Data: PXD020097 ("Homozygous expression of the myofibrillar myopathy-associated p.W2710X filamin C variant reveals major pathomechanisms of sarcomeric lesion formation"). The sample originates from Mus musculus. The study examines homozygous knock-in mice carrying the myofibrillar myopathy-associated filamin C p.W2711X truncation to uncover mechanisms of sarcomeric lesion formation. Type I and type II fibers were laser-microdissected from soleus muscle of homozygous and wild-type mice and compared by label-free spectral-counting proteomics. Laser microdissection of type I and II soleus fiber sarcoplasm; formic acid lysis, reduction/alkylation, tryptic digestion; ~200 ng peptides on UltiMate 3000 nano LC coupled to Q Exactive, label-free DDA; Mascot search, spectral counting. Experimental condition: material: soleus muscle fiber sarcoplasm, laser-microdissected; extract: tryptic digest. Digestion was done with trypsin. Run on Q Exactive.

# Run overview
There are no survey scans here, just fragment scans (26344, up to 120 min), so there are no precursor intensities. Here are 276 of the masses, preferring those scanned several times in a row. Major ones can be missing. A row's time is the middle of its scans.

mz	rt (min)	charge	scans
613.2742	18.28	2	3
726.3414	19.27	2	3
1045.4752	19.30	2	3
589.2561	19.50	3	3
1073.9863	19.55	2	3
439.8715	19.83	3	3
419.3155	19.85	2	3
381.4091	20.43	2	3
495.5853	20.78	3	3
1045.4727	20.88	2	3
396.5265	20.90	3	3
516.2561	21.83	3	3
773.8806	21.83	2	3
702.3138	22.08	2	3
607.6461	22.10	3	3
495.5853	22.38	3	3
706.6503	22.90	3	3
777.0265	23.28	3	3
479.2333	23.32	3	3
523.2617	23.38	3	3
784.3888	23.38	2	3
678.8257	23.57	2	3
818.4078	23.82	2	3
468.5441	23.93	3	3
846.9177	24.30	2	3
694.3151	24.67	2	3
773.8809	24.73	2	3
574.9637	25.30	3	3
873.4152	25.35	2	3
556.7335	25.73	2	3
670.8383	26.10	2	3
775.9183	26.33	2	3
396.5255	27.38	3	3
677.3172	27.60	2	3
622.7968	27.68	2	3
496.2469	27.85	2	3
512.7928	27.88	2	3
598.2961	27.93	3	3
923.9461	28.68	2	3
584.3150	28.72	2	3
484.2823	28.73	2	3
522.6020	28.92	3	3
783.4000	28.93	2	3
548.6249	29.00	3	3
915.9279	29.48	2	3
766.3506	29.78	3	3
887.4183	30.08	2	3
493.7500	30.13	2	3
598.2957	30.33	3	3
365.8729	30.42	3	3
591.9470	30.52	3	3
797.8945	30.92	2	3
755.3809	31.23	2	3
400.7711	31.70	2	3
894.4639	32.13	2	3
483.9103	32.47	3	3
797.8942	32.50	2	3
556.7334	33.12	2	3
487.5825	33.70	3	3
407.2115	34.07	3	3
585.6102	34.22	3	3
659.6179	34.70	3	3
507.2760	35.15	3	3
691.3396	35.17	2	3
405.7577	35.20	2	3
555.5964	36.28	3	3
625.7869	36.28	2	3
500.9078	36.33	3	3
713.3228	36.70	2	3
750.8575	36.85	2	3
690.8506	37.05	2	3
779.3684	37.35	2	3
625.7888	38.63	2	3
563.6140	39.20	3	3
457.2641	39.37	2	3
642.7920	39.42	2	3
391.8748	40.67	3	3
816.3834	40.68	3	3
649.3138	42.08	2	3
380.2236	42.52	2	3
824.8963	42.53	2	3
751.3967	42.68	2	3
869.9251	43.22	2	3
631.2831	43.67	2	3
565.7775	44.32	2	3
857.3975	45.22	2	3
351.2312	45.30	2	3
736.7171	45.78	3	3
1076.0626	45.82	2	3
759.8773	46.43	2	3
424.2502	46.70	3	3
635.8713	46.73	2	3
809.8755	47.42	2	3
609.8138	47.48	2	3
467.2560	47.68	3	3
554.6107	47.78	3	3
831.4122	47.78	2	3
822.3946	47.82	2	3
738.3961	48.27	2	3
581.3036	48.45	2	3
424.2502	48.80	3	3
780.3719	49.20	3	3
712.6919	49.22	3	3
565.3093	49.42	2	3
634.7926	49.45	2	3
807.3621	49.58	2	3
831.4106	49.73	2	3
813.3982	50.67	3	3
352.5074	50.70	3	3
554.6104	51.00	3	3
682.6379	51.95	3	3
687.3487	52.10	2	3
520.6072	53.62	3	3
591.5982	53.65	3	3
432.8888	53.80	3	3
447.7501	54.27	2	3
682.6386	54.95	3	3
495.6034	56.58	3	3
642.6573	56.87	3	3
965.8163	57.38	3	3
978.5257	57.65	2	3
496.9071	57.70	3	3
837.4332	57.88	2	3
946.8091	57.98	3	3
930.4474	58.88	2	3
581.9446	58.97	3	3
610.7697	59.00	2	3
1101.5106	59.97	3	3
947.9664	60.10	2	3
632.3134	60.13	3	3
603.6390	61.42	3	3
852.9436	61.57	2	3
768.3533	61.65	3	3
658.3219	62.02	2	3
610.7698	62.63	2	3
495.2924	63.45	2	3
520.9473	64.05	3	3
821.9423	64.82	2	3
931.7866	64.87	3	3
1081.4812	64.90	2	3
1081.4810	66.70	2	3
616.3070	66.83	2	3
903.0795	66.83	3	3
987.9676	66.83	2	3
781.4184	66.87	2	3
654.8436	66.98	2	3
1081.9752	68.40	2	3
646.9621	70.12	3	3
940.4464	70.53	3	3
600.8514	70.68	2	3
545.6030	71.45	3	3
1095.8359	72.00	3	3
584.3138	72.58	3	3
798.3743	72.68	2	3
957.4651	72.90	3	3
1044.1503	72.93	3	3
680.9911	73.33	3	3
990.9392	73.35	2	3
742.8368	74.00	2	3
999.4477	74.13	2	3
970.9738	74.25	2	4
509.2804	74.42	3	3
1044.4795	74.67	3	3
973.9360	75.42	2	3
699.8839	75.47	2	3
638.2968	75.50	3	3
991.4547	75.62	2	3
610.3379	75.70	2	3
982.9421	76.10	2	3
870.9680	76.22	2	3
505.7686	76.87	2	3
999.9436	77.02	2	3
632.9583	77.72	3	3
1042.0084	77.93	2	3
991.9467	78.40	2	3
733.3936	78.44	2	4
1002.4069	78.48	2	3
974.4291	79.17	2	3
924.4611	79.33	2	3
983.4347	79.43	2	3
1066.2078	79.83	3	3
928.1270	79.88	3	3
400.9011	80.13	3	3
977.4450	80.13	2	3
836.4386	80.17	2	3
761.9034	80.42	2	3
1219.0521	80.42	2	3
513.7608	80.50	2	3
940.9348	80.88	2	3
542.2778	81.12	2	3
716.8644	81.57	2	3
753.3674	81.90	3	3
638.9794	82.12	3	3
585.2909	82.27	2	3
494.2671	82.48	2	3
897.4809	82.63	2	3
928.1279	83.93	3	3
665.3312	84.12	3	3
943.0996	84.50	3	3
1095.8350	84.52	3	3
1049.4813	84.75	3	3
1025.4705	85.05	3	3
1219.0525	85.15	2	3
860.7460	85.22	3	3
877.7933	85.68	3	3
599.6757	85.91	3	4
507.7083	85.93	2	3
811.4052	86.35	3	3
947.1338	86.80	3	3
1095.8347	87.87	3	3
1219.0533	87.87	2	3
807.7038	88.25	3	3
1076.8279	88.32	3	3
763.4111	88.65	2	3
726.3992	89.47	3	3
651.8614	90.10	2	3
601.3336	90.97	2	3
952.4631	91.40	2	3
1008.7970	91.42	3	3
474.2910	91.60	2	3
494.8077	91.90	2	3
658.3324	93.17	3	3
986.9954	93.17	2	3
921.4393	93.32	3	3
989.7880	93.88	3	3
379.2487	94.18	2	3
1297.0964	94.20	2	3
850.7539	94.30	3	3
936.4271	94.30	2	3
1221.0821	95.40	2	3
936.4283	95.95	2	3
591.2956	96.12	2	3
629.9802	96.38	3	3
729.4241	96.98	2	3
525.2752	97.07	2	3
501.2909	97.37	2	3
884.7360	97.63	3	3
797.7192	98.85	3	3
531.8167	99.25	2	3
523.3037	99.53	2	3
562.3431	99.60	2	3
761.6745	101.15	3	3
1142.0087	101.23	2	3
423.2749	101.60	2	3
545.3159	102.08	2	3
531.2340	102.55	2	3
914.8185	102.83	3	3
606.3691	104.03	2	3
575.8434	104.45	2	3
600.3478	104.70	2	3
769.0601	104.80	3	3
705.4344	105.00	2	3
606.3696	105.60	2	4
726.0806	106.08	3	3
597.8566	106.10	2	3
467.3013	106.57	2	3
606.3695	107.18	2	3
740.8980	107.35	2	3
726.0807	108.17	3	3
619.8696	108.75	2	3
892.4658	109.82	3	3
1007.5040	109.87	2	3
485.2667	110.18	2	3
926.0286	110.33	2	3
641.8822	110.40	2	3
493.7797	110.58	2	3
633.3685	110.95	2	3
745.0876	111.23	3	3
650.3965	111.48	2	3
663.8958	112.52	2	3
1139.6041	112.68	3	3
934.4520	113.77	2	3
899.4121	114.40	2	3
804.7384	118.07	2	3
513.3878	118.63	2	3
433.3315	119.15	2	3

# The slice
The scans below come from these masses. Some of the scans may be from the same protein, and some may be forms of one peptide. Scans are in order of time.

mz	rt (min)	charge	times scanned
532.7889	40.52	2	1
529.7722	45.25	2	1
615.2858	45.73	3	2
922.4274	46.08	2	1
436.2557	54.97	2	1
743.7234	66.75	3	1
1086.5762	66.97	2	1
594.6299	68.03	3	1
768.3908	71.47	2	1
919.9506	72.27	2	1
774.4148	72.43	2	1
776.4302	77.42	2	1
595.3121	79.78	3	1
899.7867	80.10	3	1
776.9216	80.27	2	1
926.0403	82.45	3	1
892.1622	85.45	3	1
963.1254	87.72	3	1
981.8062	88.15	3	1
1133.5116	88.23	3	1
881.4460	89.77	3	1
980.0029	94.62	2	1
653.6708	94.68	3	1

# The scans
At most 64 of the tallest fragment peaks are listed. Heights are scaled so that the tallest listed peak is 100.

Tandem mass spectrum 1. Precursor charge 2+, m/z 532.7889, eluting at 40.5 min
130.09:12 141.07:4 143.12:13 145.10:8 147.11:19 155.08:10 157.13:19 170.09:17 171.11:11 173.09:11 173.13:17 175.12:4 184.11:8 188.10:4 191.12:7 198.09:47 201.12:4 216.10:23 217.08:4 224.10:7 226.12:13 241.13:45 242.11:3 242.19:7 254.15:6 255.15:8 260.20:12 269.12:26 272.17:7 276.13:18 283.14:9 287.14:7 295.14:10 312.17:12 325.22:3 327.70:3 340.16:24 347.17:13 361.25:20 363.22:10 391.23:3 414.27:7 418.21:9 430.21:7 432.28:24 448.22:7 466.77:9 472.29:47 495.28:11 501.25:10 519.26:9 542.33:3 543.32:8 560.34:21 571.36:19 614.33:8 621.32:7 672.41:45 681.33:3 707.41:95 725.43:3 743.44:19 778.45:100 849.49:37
Peaks accounted for: 130.09: y1-NH3 | 145.10: int TA-CO | 147.11: y1 | 155.08: int TA-H2O | 173.09: int TA | 188.10: a3 | 198.09: b3-H2O | 216.10: b3 | 242.19: y2-H2O | 260.20: y2 | 269.12: b4-H2O | 276.13: int FQ | 287.14: b4 | 340.16: b5-H2O | 347.17: int AFQ | 361.25: y3 | 414.27: y4-H2O | 418.21: int AAFQ | 432.28: y4 | 448.22: int FQAT | 466.77: y9-H2O++ | 495.28: y10-H2O++ | 542.33: y5-H2O | 543.32: y5-NH3 | 560.34: y5 | 707.41: y6 | 778.45: y7 | 849.49: y8
Assignment: GGTAAFQATLK - firm, 99%

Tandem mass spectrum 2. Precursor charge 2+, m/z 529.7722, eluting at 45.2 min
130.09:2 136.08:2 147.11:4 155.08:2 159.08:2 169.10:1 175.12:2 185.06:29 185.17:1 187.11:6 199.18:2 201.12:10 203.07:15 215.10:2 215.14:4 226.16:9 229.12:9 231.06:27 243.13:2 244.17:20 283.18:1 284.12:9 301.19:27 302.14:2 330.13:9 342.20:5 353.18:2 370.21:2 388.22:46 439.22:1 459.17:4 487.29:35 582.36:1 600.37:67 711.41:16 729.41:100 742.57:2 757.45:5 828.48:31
Peaks accounted for: 130.09: y1-NH3 | 147.11: y1 | 155.08: int GP | 169.10: int VS-H2O | 187.11: int VS | 201.12: int VE-CO | 203.07: a2 | 215.10: int DV | 215.14: int EL-CO | 226.16: y2-H2O | 229.12: int VE | 231.06: b2 | 243.13: int EL | 244.17: y2 | 283.18: y3-H2O | 301.19: y3 | 302.14: a3 | 330.13: b3 | 342.20: int VEL | 370.21: y4-H2O | 388.22: y4 | 459.17: b4 | 487.29: y5 | 582.36: y6-H2O | 600.37: y6 | 711.41: y7-H2O | 729.41: y7 | 828.48: y8
Assignment: DDVELVSGPK - firm, 99%

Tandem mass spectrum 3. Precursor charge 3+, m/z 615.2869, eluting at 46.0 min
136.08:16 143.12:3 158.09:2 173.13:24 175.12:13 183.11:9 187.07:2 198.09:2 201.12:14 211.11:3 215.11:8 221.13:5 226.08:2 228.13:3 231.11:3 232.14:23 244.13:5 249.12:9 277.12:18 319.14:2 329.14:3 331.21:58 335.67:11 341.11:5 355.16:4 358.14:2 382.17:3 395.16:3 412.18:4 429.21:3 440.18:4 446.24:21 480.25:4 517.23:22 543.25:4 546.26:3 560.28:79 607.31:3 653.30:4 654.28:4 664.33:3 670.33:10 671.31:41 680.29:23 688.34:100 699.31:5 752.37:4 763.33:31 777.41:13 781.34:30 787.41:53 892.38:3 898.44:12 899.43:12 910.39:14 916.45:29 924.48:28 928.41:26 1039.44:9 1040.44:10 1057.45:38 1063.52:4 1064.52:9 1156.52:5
Peaks accounted for: 136.08: Y immonium | 158.09: y1-NH3 | 175.12: y1 | 187.07: int GE | 215.11: y2-NH3 | 221.13: int TF-CO | 228.13: int VQ | 231.11: int TF-H2O | 232.14: y2 | 244.13: b2 | 249.12: int TF | 277.12: int FE | 329.14: int NDV | 331.21: y3 | 335.67: y6-H2O++ | 358.14: int QND | 382.17: b7-H2O++ | 429.21: y4-NH3 | 446.24: y4 | 517.23: b5 | 543.25: y5-NH3 | 560.28: y5 | 670.33: y6-H2O | 671.31: y6-NH3 | 680.29: b6 | 688.34: y6 | 763.33: b7-H2O | 781.34: b7 | 787.41: y7 | 898.44: y8-H2O | 899.43: y8-NH3 | 910.39: b8-H2O | 916.45: y8 | 928.41: b8 | 1039.44: b9-H2O | 1040.44: b9-H2O M+1 | 1057.45: b9 | 1063.52: y9 | 1156.52: b10
Assignment: KDSGEYTFEVQNDVGR - firm, 99%

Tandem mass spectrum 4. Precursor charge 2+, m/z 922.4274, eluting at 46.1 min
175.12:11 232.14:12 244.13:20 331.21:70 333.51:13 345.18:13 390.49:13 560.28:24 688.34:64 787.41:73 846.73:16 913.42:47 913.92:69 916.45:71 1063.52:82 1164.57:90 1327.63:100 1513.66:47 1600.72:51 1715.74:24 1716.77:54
Same neutral mass as scan 3, in a different charge state and at about the same time. Shared peaks include scan 3's y1, y2, y3, y5, y6, y7, y8 and y9.
Peaks accounted for: 175.12: y1 | 232.14: y2 | 244.13: b2 | 331.21: y3 | 560.28: y5 | 688.34: y6 | 787.41: y7 | 913.42: parent-H2O++ | 913.92: parent-NH3++ | 916.45: y8 | 1063.52: y9 | 1164.57: y10 | 1327.63: y11 | 1513.66: b13 | 1600.72: y14 | 1715.74: y15
Assignment: KDSGEYTFEVQNDVGR - firm, 99%

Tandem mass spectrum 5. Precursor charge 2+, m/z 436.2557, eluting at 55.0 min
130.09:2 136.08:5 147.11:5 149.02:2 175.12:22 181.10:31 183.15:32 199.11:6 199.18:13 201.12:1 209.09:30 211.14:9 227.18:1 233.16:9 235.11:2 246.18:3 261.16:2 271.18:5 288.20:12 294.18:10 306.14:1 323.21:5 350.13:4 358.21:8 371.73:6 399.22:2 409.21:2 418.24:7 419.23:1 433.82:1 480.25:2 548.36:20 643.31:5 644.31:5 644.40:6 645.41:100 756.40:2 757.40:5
Peaks accounted for: 175.12: y1 | 183.15: int PI-CO | 199.11: a2 | 209.09: b2-H2O | 211.14: int PI | 233.16: int IF-CO | 261.16: int IF | 271.18: y2-NH3 | 288.20: y2 | 306.14: b3-H2O | 323.21: y5++ | 358.21: int PIF | 371.73: y6++ | 418.24: y3-NH3 | 419.23: b4-H2O | 548.36: y4 | 645.41: y5
Assignment: EPPIFIR - firm, 98%

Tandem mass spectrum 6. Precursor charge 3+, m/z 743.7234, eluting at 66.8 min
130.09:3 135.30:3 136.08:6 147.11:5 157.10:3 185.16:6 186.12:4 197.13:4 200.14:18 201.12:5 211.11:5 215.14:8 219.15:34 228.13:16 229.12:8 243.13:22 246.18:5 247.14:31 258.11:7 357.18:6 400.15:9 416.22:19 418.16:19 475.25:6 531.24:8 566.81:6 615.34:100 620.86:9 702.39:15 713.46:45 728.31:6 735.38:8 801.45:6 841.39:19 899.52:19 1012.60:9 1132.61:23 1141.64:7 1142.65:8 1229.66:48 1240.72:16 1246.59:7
Peaks accounted for: 200.14: int VQ-CO | 201.12: int VT | 219.15: int FV-CO | 228.13: int VQ | 247.14: int FV | 258.11: int QE | 357.18: int VQE | 400.15: b5-H2O | 416.22: y4 | 418.16: b5 | 531.24: b6 | 566.81: y10++ | 615.34: y11++ | 702.39: y6 | 735.38: y13-NH3++ | 801.45: y7 | 1132.61: y10 | 1229.66: y11
Assignment: DSSGALIVQEPPSFVTK[Carbamidomethyl]PGSR - tentative, 40%

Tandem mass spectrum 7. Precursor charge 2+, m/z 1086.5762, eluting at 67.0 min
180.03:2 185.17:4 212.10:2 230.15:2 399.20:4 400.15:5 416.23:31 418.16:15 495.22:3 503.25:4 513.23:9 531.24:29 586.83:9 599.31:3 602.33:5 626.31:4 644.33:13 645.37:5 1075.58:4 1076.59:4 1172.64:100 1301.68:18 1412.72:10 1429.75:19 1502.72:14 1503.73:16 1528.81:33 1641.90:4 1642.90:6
Peaks accounted for: 230.15: int TK | 399.20: y4-NH3 | 400.15: b5-H2O | 416.23: y4 | 418.16: b5 | 503.25: a6 | 513.23: b6-H2O | 531.24: b6 | 586.83: y11++ | 626.31: b7-H2O | 644.33: b7 | 645.37: y6 | 1075.58: y10 | 1076.59: y10 M+1 | 1172.64: y11 | 1301.68: y12 | 1412.72: y13-NH3 | 1429.75: y13 | 1528.81: y14 | 1641.90: y15 | 1642.90: y15 M+1
Assignment: DSSGALIVQEPPSFVTKPGSR - good, 90%

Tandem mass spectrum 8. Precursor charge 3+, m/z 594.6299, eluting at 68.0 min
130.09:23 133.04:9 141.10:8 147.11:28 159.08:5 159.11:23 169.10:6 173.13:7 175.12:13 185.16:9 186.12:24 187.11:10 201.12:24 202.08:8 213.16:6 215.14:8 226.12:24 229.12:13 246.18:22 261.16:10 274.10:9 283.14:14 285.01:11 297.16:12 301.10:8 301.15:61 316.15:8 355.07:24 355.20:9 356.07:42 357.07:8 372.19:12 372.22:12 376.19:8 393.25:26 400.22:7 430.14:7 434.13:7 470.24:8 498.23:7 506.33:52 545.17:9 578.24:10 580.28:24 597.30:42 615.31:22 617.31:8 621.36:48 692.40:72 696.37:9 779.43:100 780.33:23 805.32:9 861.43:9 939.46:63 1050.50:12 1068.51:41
Peaks accounted for: 130.09: y1-NH3 | 133.04: C(cam) immonium | 147.11: y1 | 159.08: int SA | 159.11: a2 | 169.10: b2-H2O | 187.11: b2 | 201.12: int VE-CO | 202.08: int SN | 229.12: int VE | 246.18: y2 | 261.16: int LF | 274.10: int SAD | 283.14: b3-H2O | 301.15: b3 | 316.15: int SVE | 372.19: int SNVA | 372.22: a4 | 376.19: int DLF | 393.25: y3 | 400.22: b4 | 434.13: int C[Carbamidomethyl]SAD | 470.24: y8++ | 506.33: y4 | 597.30: b7-H2O | 615.31: b7 | 621.36: y5 | 692.40: y6 | 696.37: b8-H2O | 779.43: y7 | 939.46: y8 | 1050.50: y9-H2O | 1068.51: y9
Assignment: VSNVAGSVEC[Carbamidomethyl]SADLFVK - firm, 99%

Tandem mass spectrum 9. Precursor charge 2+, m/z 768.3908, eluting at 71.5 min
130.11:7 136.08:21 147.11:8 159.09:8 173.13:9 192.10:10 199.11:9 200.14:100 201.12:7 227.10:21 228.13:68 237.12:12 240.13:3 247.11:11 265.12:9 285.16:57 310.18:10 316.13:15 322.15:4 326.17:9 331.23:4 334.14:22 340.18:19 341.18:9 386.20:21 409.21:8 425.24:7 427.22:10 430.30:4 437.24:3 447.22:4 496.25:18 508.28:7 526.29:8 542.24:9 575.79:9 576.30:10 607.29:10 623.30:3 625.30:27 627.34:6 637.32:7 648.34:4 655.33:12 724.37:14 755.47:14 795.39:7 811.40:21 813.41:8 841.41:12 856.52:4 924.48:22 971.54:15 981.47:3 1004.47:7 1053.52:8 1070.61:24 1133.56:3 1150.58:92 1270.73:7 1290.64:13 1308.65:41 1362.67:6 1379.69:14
Peaks accounted for: 136.08: Y immonium | 147.11: y1 | 159.09: W immonium | 173.13: int LS-CO | 199.11: int TP | 200.14: a2 | 201.12: int LS | 227.10: int PE | 228.13: b2 | 285.16: b3 | 310.18: y2 | 316.13: int EW | 340.18: int PEL | 386.20: b4 | 427.22: int PELS | 496.25: y3 | 526.29: int PELSV | 575.79: y9++ | 576.30: y9++ M+1 | 607.29: y4-H2O | 625.30: y4 | 655.33: int PELSVE | 724.37: y5 | 811.40: y6 | 924.48: y7 | 1053.52: y8 | 1150.58: y9 | 1290.64: y11-H2O | 1308.65: y11 | 1362.67: y12-NH3 | 1379.69: y12
Assignment: [Carbamidomethyl]-VAGTPELSVEWYK - good, 85%

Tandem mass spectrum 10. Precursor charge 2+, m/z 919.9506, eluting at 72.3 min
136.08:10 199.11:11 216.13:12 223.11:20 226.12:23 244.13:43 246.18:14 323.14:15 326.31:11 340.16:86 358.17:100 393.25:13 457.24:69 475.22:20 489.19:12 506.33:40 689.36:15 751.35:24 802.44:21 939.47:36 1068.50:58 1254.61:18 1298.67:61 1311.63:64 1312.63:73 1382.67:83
Against scan 8, this peptide measures about 57.02 Da heavier. Recurring here: scan 8's y2, y3, y4, y8 and y9. Moved by the same mass: that scan's b2 to 244.13, b3 to 358.17, b4 to 457.24.
Peaks accounted for: 216.13: a2 | 226.12: b2-H2O | 244.13: b2 | 246.18: y2 | 340.16: b3-H2O | 358.17: b3 | 393.25: y3 | 457.24: b4 | 506.33: y4 | 939.47: y8 | 1068.50: y9 | 1254.61: y11 | 1311.63: y12 | 1312.63: y12 M+1 | 1382.67: y13
Assignment: [Carbamidomethyl]-VSNVAGSVEC[Carbamidomethyl]SADLFVK - fair, 70%

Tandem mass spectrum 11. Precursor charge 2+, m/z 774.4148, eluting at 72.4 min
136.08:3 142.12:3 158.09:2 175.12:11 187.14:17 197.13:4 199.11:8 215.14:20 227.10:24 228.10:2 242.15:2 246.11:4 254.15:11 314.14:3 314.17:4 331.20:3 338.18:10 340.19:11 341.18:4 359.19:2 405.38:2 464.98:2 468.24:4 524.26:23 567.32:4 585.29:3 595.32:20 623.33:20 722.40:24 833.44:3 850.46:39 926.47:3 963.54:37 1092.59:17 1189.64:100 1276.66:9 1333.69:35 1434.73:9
Peaks accounted for: 136.08: Y immonium | 158.09: y1-NH3 | 175.12: y1 | 187.14: a2 | 197.13: b2-H2O | 199.11: int PE-CO | 215.14: b2 | 227.10: int PE | 228.10: int TGS-H2O | 242.15: int IQ | 246.11: int TGS | 254.15: b3-H2O | 314.14: int SPE | 331.20: a4 | 338.18: y2 | 340.19: int PEI | 341.18: b4-H2O | 359.19: b4 | 468.24: int PEIQ | 524.26: y3 | 567.32: int PEIQV | 585.29: b6 | 595.32: y9++ | 623.33: y4 | 722.40: y5 | 833.44: y6-NH3 | 850.46: y6 | 963.54: y7 | 1092.59: y8 | 1189.64: y9 | 1276.66: y10 | 1333.69: y11 | 1434.73: y12
Assignment: ITGSPEIQVVWYR - firm, 99%

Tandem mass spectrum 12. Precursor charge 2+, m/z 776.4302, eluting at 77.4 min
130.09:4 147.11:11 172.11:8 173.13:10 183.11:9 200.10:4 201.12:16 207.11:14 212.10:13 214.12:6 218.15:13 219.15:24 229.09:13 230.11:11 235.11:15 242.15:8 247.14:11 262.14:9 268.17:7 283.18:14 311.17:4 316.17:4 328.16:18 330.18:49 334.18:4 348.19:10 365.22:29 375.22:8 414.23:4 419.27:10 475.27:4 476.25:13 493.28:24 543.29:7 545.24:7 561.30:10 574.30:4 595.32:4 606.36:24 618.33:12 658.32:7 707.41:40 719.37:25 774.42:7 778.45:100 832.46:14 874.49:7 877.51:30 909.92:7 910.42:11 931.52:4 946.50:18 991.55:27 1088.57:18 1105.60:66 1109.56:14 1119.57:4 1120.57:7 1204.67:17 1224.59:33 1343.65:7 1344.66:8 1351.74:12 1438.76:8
Peaks accounted for: 130.09: y1-NH3 | 147.11: y1 | 173.13: a2 | 183.11: b2-H2O | 201.12: b2 | 207.11: int SF-CO | 214.12: int VN | 218.15: y2 | 219.15: int FV-CO | 229.09: int NN | 235.11: int SF | 242.15: int LQ | 247.14: int FV | 316.17: int SFV-H2O | 328.16: int VNN | 330.18: b3-H2O | 334.18: int SFV | 348.19: b3 | 365.22: y3 | 414.23: int ATLQ | 475.27: y4-H2O | 476.25: y4-NH3 | 493.28: y4 | 543.29: b5-H2O | 561.30: b5 | 606.36: y5 | 658.32: b6-NH3 | 707.41: y6 | 774.42: b7 | 778.45: y7 | 877.51: y8 | 946.50: b9 | 991.55: y9 | 1088.57: y10-NH3 | 1105.60: y10 | 1204.67: y11 | 1351.74: y12 | 1438.76: y13
Assignment: ISFVNNVATLQFAK - firm, 99%

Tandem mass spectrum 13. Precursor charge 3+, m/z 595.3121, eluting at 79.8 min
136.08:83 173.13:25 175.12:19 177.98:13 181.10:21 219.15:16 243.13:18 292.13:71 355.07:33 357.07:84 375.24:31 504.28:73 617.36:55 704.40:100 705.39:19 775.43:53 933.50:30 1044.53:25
Peaks accounted for: 136.08: Y immonium | 175.12: y1 | 243.13: int LE | 292.13: b2 | 375.24: y3 | 504.28: y4 | 617.36: y5 | 704.40: y6 | 775.43: y7 | 933.50: y9 | 1044.53: y10-H2O
Assignment: YQIAFVEGTASLEISR - firm, 99%

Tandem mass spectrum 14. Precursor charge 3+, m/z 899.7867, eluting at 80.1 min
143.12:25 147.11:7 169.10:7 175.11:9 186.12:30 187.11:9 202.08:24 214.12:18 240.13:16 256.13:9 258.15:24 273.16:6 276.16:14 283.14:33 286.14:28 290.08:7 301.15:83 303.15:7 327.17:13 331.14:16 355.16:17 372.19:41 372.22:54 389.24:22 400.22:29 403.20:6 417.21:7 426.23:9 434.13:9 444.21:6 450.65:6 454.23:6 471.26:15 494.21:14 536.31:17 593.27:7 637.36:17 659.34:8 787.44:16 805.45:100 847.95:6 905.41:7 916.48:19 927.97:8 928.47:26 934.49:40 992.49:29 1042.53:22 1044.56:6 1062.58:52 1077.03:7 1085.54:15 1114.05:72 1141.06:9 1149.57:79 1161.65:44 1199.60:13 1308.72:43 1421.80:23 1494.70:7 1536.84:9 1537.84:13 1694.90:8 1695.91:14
Against scan 8, the neutral mass is about 915.47 Da heavier. Recurring here: that scan's b2, b3, b4 and y1. Moved by the same mass: that scan's y2 to 1161.65 (y10 here), y3 to 1308.72 (y11 here), y4 to 1421.80 (y12 here), y5 to 1536.84 (y13 here), y7 to 1694.90 (y15 here).
Peaks accounted for: 147.11: y1 | 169.10: b2-H2O | 186.12: int NV-CO | 187.11: b2 | 202.08: int SN | 214.12: int NV | 258.15: y2-H2O | 273.16: a3 | 276.16: y2 | 283.14: b3-H2O | 290.08: int EC[Carbamidomethyl] | 301.15: b3 | 372.19: int SNVA | 372.22: a4 | 389.24: y3 | 400.22: b4 | 417.21: int PATF | 426.23: int KEPA | 434.13: int C[Carbamidomethyl]SAD | 454.23: b5-NH3 | 471.26: b5 | 536.31: y4 | 637.36: y5 | 659.34: int PATFIE | 787.44: y7-H2O | 805.45: y7 | 847.95: y15++ | 916.48: y8-H2O | 927.97: y16++ | 934.49: y8 | 992.49: y17++ | 1062.58: y9 | 1077.03: y19-NH3++ | 1085.54: y19++ | 1114.05: y20++ | 1141.06: y21-NH3++ | 1149.57: y21++ | 1161.65: y10 | 1308.72: y11 | 1421.80: y12 | 1536.84: y13 | 1537.84: y13 M+1 | 1694.90: y15 | 1695.91: y15 M+1
Assignment: VSNVAGSVEC[Carbamidomethyl]SADLFVKEPATFIEK - firm, 99%

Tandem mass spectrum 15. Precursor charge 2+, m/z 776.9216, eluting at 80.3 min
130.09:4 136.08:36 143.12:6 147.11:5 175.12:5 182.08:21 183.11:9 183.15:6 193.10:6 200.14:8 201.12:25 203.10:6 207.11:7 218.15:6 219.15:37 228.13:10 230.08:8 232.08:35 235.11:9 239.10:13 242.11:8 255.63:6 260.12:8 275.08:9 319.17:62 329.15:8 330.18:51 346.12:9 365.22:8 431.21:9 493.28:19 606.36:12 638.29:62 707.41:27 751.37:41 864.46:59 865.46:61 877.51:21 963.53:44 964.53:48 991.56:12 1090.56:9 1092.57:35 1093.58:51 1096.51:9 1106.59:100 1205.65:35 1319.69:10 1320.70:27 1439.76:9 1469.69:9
Relative to scan 12, the neutral mass is about 0.98 Da heavier. Recurring here: scan 12's y1, y2, y3, y4, y5, y6, y8 and y9. Shifted by that mass: scan 12's y10 to 1106.59, y11 to 1205.65, y13 to 1439.76.
Peaks accounted for: 130.09: y1-NH3 | 147.11: y1 | 183.11: b2-H2O | 200.14: y2-H2O | 201.12: b2 | 218.15: y2 | 329.15: int VN[Deamidated]N | 330.18: b3-H2O | 365.22: y3 | 493.28: y4 | 606.36: y5 | 707.41: y6 | 877.51: y8 | 991.56: y9 | 1106.59: y10 | 1205.65: y11 | 1439.76: y13
Assignment: ISFVN[Deamidated]NVATLQFAK - good, 90% / ISFVNN[Deamidated]VATLQFAK - speculative, 10%
The fragments leave the site open.

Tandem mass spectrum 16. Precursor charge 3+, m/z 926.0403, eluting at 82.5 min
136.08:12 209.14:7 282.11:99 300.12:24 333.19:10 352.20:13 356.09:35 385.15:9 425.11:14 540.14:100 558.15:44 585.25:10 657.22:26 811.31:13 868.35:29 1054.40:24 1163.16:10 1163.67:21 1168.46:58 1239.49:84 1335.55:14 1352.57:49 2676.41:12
Peaks accounted for: 136.08: Y immonium | 282.11: int DPS-H2O | 300.12: int DPS | 333.19: y3 | 585.25: int PSDVGE | 811.31: y7 | 868.35: y8 | 1054.40: y10 | 1168.46: y11 | 1239.49: y12 | 1335.55: y13-NH3 | 1352.57: y13
Assignment: C[Carbamidomethyl]DPSDVGEYQC[Carbamidomethyl]IIANEGGSC[Carbamidomethyl]AC[Carbamidomethyl]SAR - good, 90%

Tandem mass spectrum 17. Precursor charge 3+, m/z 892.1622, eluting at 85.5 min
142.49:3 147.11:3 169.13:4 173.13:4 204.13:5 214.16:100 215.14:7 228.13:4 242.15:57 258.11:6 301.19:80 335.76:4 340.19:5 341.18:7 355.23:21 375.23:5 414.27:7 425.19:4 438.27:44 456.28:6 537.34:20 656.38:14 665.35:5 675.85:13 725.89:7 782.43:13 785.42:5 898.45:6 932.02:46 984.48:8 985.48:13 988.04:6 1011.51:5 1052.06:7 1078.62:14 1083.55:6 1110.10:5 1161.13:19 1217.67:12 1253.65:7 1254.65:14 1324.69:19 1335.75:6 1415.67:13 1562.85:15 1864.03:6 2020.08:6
Peaks accounted for: 147.11: y1 | 204.13: y2 | 214.16: a2 | 215.14: int LT | 228.13: int VQ | 242.15: b2 | 258.11: int QE | 301.19: y3 | 340.19: int EPL | 355.23: b3 | 414.27: y4 | 438.27: b4-H2O | 456.28: b4 | 537.34: b5-H2O | 656.38: int PPSFVK | 665.35: int PEPLEV | 932.02: y17++ | 1052.06: y19-NH3++ | 1078.62: y10 | 1110.10: y20++ | 1335.75: y12
Assignment: [Carbamidomethyl]-ALLTVQEPPSFVKEPEPLEVLPGK - tentative, 40%

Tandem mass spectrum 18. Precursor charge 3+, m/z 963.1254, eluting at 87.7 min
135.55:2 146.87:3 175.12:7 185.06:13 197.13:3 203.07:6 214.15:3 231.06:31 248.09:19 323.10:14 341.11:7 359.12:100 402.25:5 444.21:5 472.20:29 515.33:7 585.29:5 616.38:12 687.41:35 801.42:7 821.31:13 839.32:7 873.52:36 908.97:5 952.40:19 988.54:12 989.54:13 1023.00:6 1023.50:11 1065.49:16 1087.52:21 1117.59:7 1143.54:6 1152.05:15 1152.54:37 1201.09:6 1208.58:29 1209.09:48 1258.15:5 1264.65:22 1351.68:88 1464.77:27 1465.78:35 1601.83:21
Peaks accounted for: 175.12: y1 | 203.07: a2 | 231.06: b2 | 341.11: b3-H2O | 359.12: b3 | 402.25: y3 | 444.21: a4 | 472.20: b4 | 515.33: y4 | 585.29: b5 | 616.38: y5 | 687.41: y6 | 801.42: y14++ | 873.52: y8 | 988.54: y9 | 989.54: y9 M+1 | 1023.00: y18++ | 1023.50: y18++ M+1 | 1087.52: y19++ | 1117.59: y10 | 1152.05: y20++ | 1152.54: y20++ M+1 | 1208.58: y21++ | 1209.09: y21++ M+1 | 1264.65: y11 | 1351.68: y12 | 1464.77: y13 | 1465.78: y13 M+1 | 1601.83: y14
Assignment: DDQILEEN[Deamidated]DNVHISFEDSVATLQVR - tentative, 55% / DDQILEENDN[Deamidated]VHISFEDSVATLQVR - tentative, 45%
The fragments leave the site open.

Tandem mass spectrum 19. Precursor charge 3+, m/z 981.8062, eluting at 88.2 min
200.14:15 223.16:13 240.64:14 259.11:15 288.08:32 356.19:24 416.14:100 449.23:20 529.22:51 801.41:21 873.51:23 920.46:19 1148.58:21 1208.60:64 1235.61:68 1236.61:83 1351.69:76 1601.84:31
Peaks accounted for: 288.08: b2 | 416.14: b3 | 529.22: b4 | 801.41: y14++ | 873.51: y8 | 1351.69: y12 | 1601.84: y14
Assignment: [Carbamidomethyl]-DDQILEENDNVHISFEDSVATLQVR - tentative, 40%

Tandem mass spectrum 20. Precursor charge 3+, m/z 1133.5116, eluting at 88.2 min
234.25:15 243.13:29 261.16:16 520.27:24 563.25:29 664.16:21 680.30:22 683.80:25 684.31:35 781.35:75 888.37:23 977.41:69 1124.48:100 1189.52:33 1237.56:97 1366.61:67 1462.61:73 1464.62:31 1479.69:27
Peaks accounted for: 243.13: int LE | 261.16: y2 | 520.27: y5 | 680.30: y6 | 683.80: b11++ | 684.31: b11++ M+1 | 781.35: y7 | 888.37: b7-H2O | 977.41: b8 | 1124.48: b9 | 1189.52: y11 | 1237.56: b10 | 1366.61: b11 | 1462.61: y14 | 1479.69: b12
Assignment: FSFH[Carbamidomethyl]DNTAFLEISQLEGTDSGTYTC[Carbamidomethyl]SATNK - speculative, 15% / [Carbamidomethyl]-FSFHDNTAFLEISQLEGTDSGTYTC[Carbamidomethyl]SATNK - speculative, 15%
The fragments leave the site open.

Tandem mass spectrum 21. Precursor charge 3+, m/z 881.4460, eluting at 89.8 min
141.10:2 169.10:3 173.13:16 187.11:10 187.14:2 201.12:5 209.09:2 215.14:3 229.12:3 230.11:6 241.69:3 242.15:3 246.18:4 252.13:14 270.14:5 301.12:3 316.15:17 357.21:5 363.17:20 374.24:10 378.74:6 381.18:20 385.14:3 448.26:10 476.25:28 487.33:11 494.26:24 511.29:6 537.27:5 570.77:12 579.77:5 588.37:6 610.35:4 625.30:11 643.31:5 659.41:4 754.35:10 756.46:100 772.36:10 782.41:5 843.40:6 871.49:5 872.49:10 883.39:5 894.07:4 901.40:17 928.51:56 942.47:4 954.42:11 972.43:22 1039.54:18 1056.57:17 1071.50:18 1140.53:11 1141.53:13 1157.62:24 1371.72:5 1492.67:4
Peaks accounted for: 141.10: int PA-CO | 169.10: int PA | 173.13: int SI-CO | 187.11: int VS | 187.14: int TI-CO | 201.12: int SI | 209.09: b2-H2O | 215.14: int TI | 229.12: int ID | 230.11: int TQ | 242.15: int LQ | 246.18: y2 | 270.14: a3 | 301.12: int QGD | 316.15: int SID | 357.21: y3-NH3 | 374.24: y3 | 378.74: y7++ | 381.18: b4-H2O | 487.33: y4 | 494.26: b5-H2O | 511.29: int PATLQ | 588.37: y5 | 610.35: int PATLQV | 625.30: b6-H2O | 643.31: b6 | 659.41: y6 | 754.35: b7-H2O | 756.46: y7 | 772.36: b7 | 782.41: y22+++ | 871.49: y8 | 883.39: b8-H2O | 901.40: b8 | 928.51: y9 | 954.42: b9-H2O | 972.43: b9 | 1039.54: y10-NH3 | 1056.57: y10 | 1071.50: b10 | 1140.53: b11-H2O | 1141.53: b11-H2O M+1 | 1157.62: y11 | 1371.72: y13
Assignment: EPATIMEEAVSIDVTQGDPATLQVK - firm, 99%

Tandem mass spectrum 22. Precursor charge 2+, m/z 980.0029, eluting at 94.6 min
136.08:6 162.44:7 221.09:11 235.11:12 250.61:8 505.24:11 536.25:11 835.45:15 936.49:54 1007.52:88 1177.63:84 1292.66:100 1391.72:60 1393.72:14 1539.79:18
Peaks accounted for: 136.08: Y immonium | 221.09: b2 | 235.11: int SF | 835.45: y7 | 936.49: y8 | 1007.52: y9 | 1177.63: y11 | 1292.66: y12 | 1391.72: y13
Assignment: YGISFVDGLATFQISNAR - good, 90%

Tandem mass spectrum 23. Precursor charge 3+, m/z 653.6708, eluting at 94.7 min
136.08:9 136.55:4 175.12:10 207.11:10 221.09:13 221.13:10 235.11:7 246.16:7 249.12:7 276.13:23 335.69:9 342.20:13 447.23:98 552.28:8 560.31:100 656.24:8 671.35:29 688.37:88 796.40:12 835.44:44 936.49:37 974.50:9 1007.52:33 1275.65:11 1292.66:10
Same neutral mass as scan 22, in a different charge state and at about the same time. The peaks in common include that scan's b2, y7, y8, y9 and y12.
Peaks accounted for: 136.08: Y immonium | 175.12: y1 | 207.11: int SF-CO | 221.09: b2 | 221.13: int TF-CO | 235.11: int SF | 246.16: y2 | 249.12: int TF | 276.13: int FQ | 335.69: y6-H2O++ | 447.23: y4 | 560.31: y5 | 671.35: y6-NH3 | 688.37: y6 | 835.44: y7 | 936.49: y8 | 1007.52: y9 | 1292.66: y12
Assignment: YGISFVDGLATFQISNAR - firm, 99%

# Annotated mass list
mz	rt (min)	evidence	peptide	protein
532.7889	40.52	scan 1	GGTAAFQATLK	Ttn
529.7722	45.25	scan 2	DDVELVSGPK	Ttn
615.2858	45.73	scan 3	KDSGEYTFEVQNDVGR	Ttn
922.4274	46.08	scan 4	KDSGEYTFEVQNDVGR	Ttn
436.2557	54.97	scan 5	EPPIFIR	Ttn
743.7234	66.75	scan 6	DSSGALIVQEPPSFVTK[Carbamidomethyl]PGSR (only a guess)	Ttn, if the peptide is right
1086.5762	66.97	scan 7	DSSGALIVQEPPSFVTKPGSR	Ttn
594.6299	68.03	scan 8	VSNVAGSVEC[Carbamidomethyl]SADLFVK	Ttn
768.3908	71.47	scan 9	[Carbamidomethyl]-VAGTPELSVEWYK	Ttn
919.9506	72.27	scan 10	[Carbamidomethyl]-VSNVAGSVEC[Carbamidomethyl]SADLFVK (uncertain)	Ttn, if the peptide is right
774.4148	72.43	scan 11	ITGSPEIQVVWYR	Ttn
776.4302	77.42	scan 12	ISFVNNVATLQFAK	Ttn
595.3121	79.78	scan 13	YQIAFVEGTASLEISR	Ttn
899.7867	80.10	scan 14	VSNVAGSVEC[Carbamidomethyl]SADLFVKEPATFIEK	Ttn
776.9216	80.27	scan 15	ISFVN[Deamidated]NVATLQFAK (site uncertain)	Ttn
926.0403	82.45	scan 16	C[Carbamidomethyl]DPSDVGEYQC[Carbamidomethyl]IIANEGGSC[Carbamidomethyl]AC[Carbamidomethyl]SAR	Ttn
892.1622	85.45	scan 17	[Carbamidomethyl]-ALLTVQEPPSFVKEPEPLEVLPGK (only a guess)	Ttn, if the peptide is right
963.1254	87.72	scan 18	DDQILEEN[Deamidated]DNVHISFEDSVATLQVR (site uncertain)	Ttn
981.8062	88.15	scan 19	[Carbamidomethyl]-DDQILEENDNVHISFEDSVATLQVR (only a guess)	Ttn, if the peptide is right
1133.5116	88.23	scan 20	FSFH[Carbamidomethyl]DNTAFLEISQLEGTDSGTYTC[Carbamidomethyl]SATNK (only a guess)	Ttn, if the peptide is right
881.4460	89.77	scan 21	EPATIMEEAVSIDVTQGDPATLQVK	Ttn
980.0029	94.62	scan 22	YGISFVDGLATFQISNAR	Ttn
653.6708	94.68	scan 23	YGISFVDGLATFQISNAR	Ttn

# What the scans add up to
- Scans 1, 2, 3, 4, 5, 7, 8, 9, 11, 12, 13, 14, 15, 16, 18, 21, 22 and 23: 15 peptides of Titin (Ttn, A2ASS6). These scans cover residues 5047-5062, 5083-5103, 5168-5192, 5388-5398, 5465-5489, 5532-5547, 5796-5813, 5841-5847, 5905-5929, 5972-5996, 6254-6263, 6335-6347, 6547-6560 and 6615-6627 of its 35213 residues. Scans 6, 10, 17, 19 and 20 may belong here too.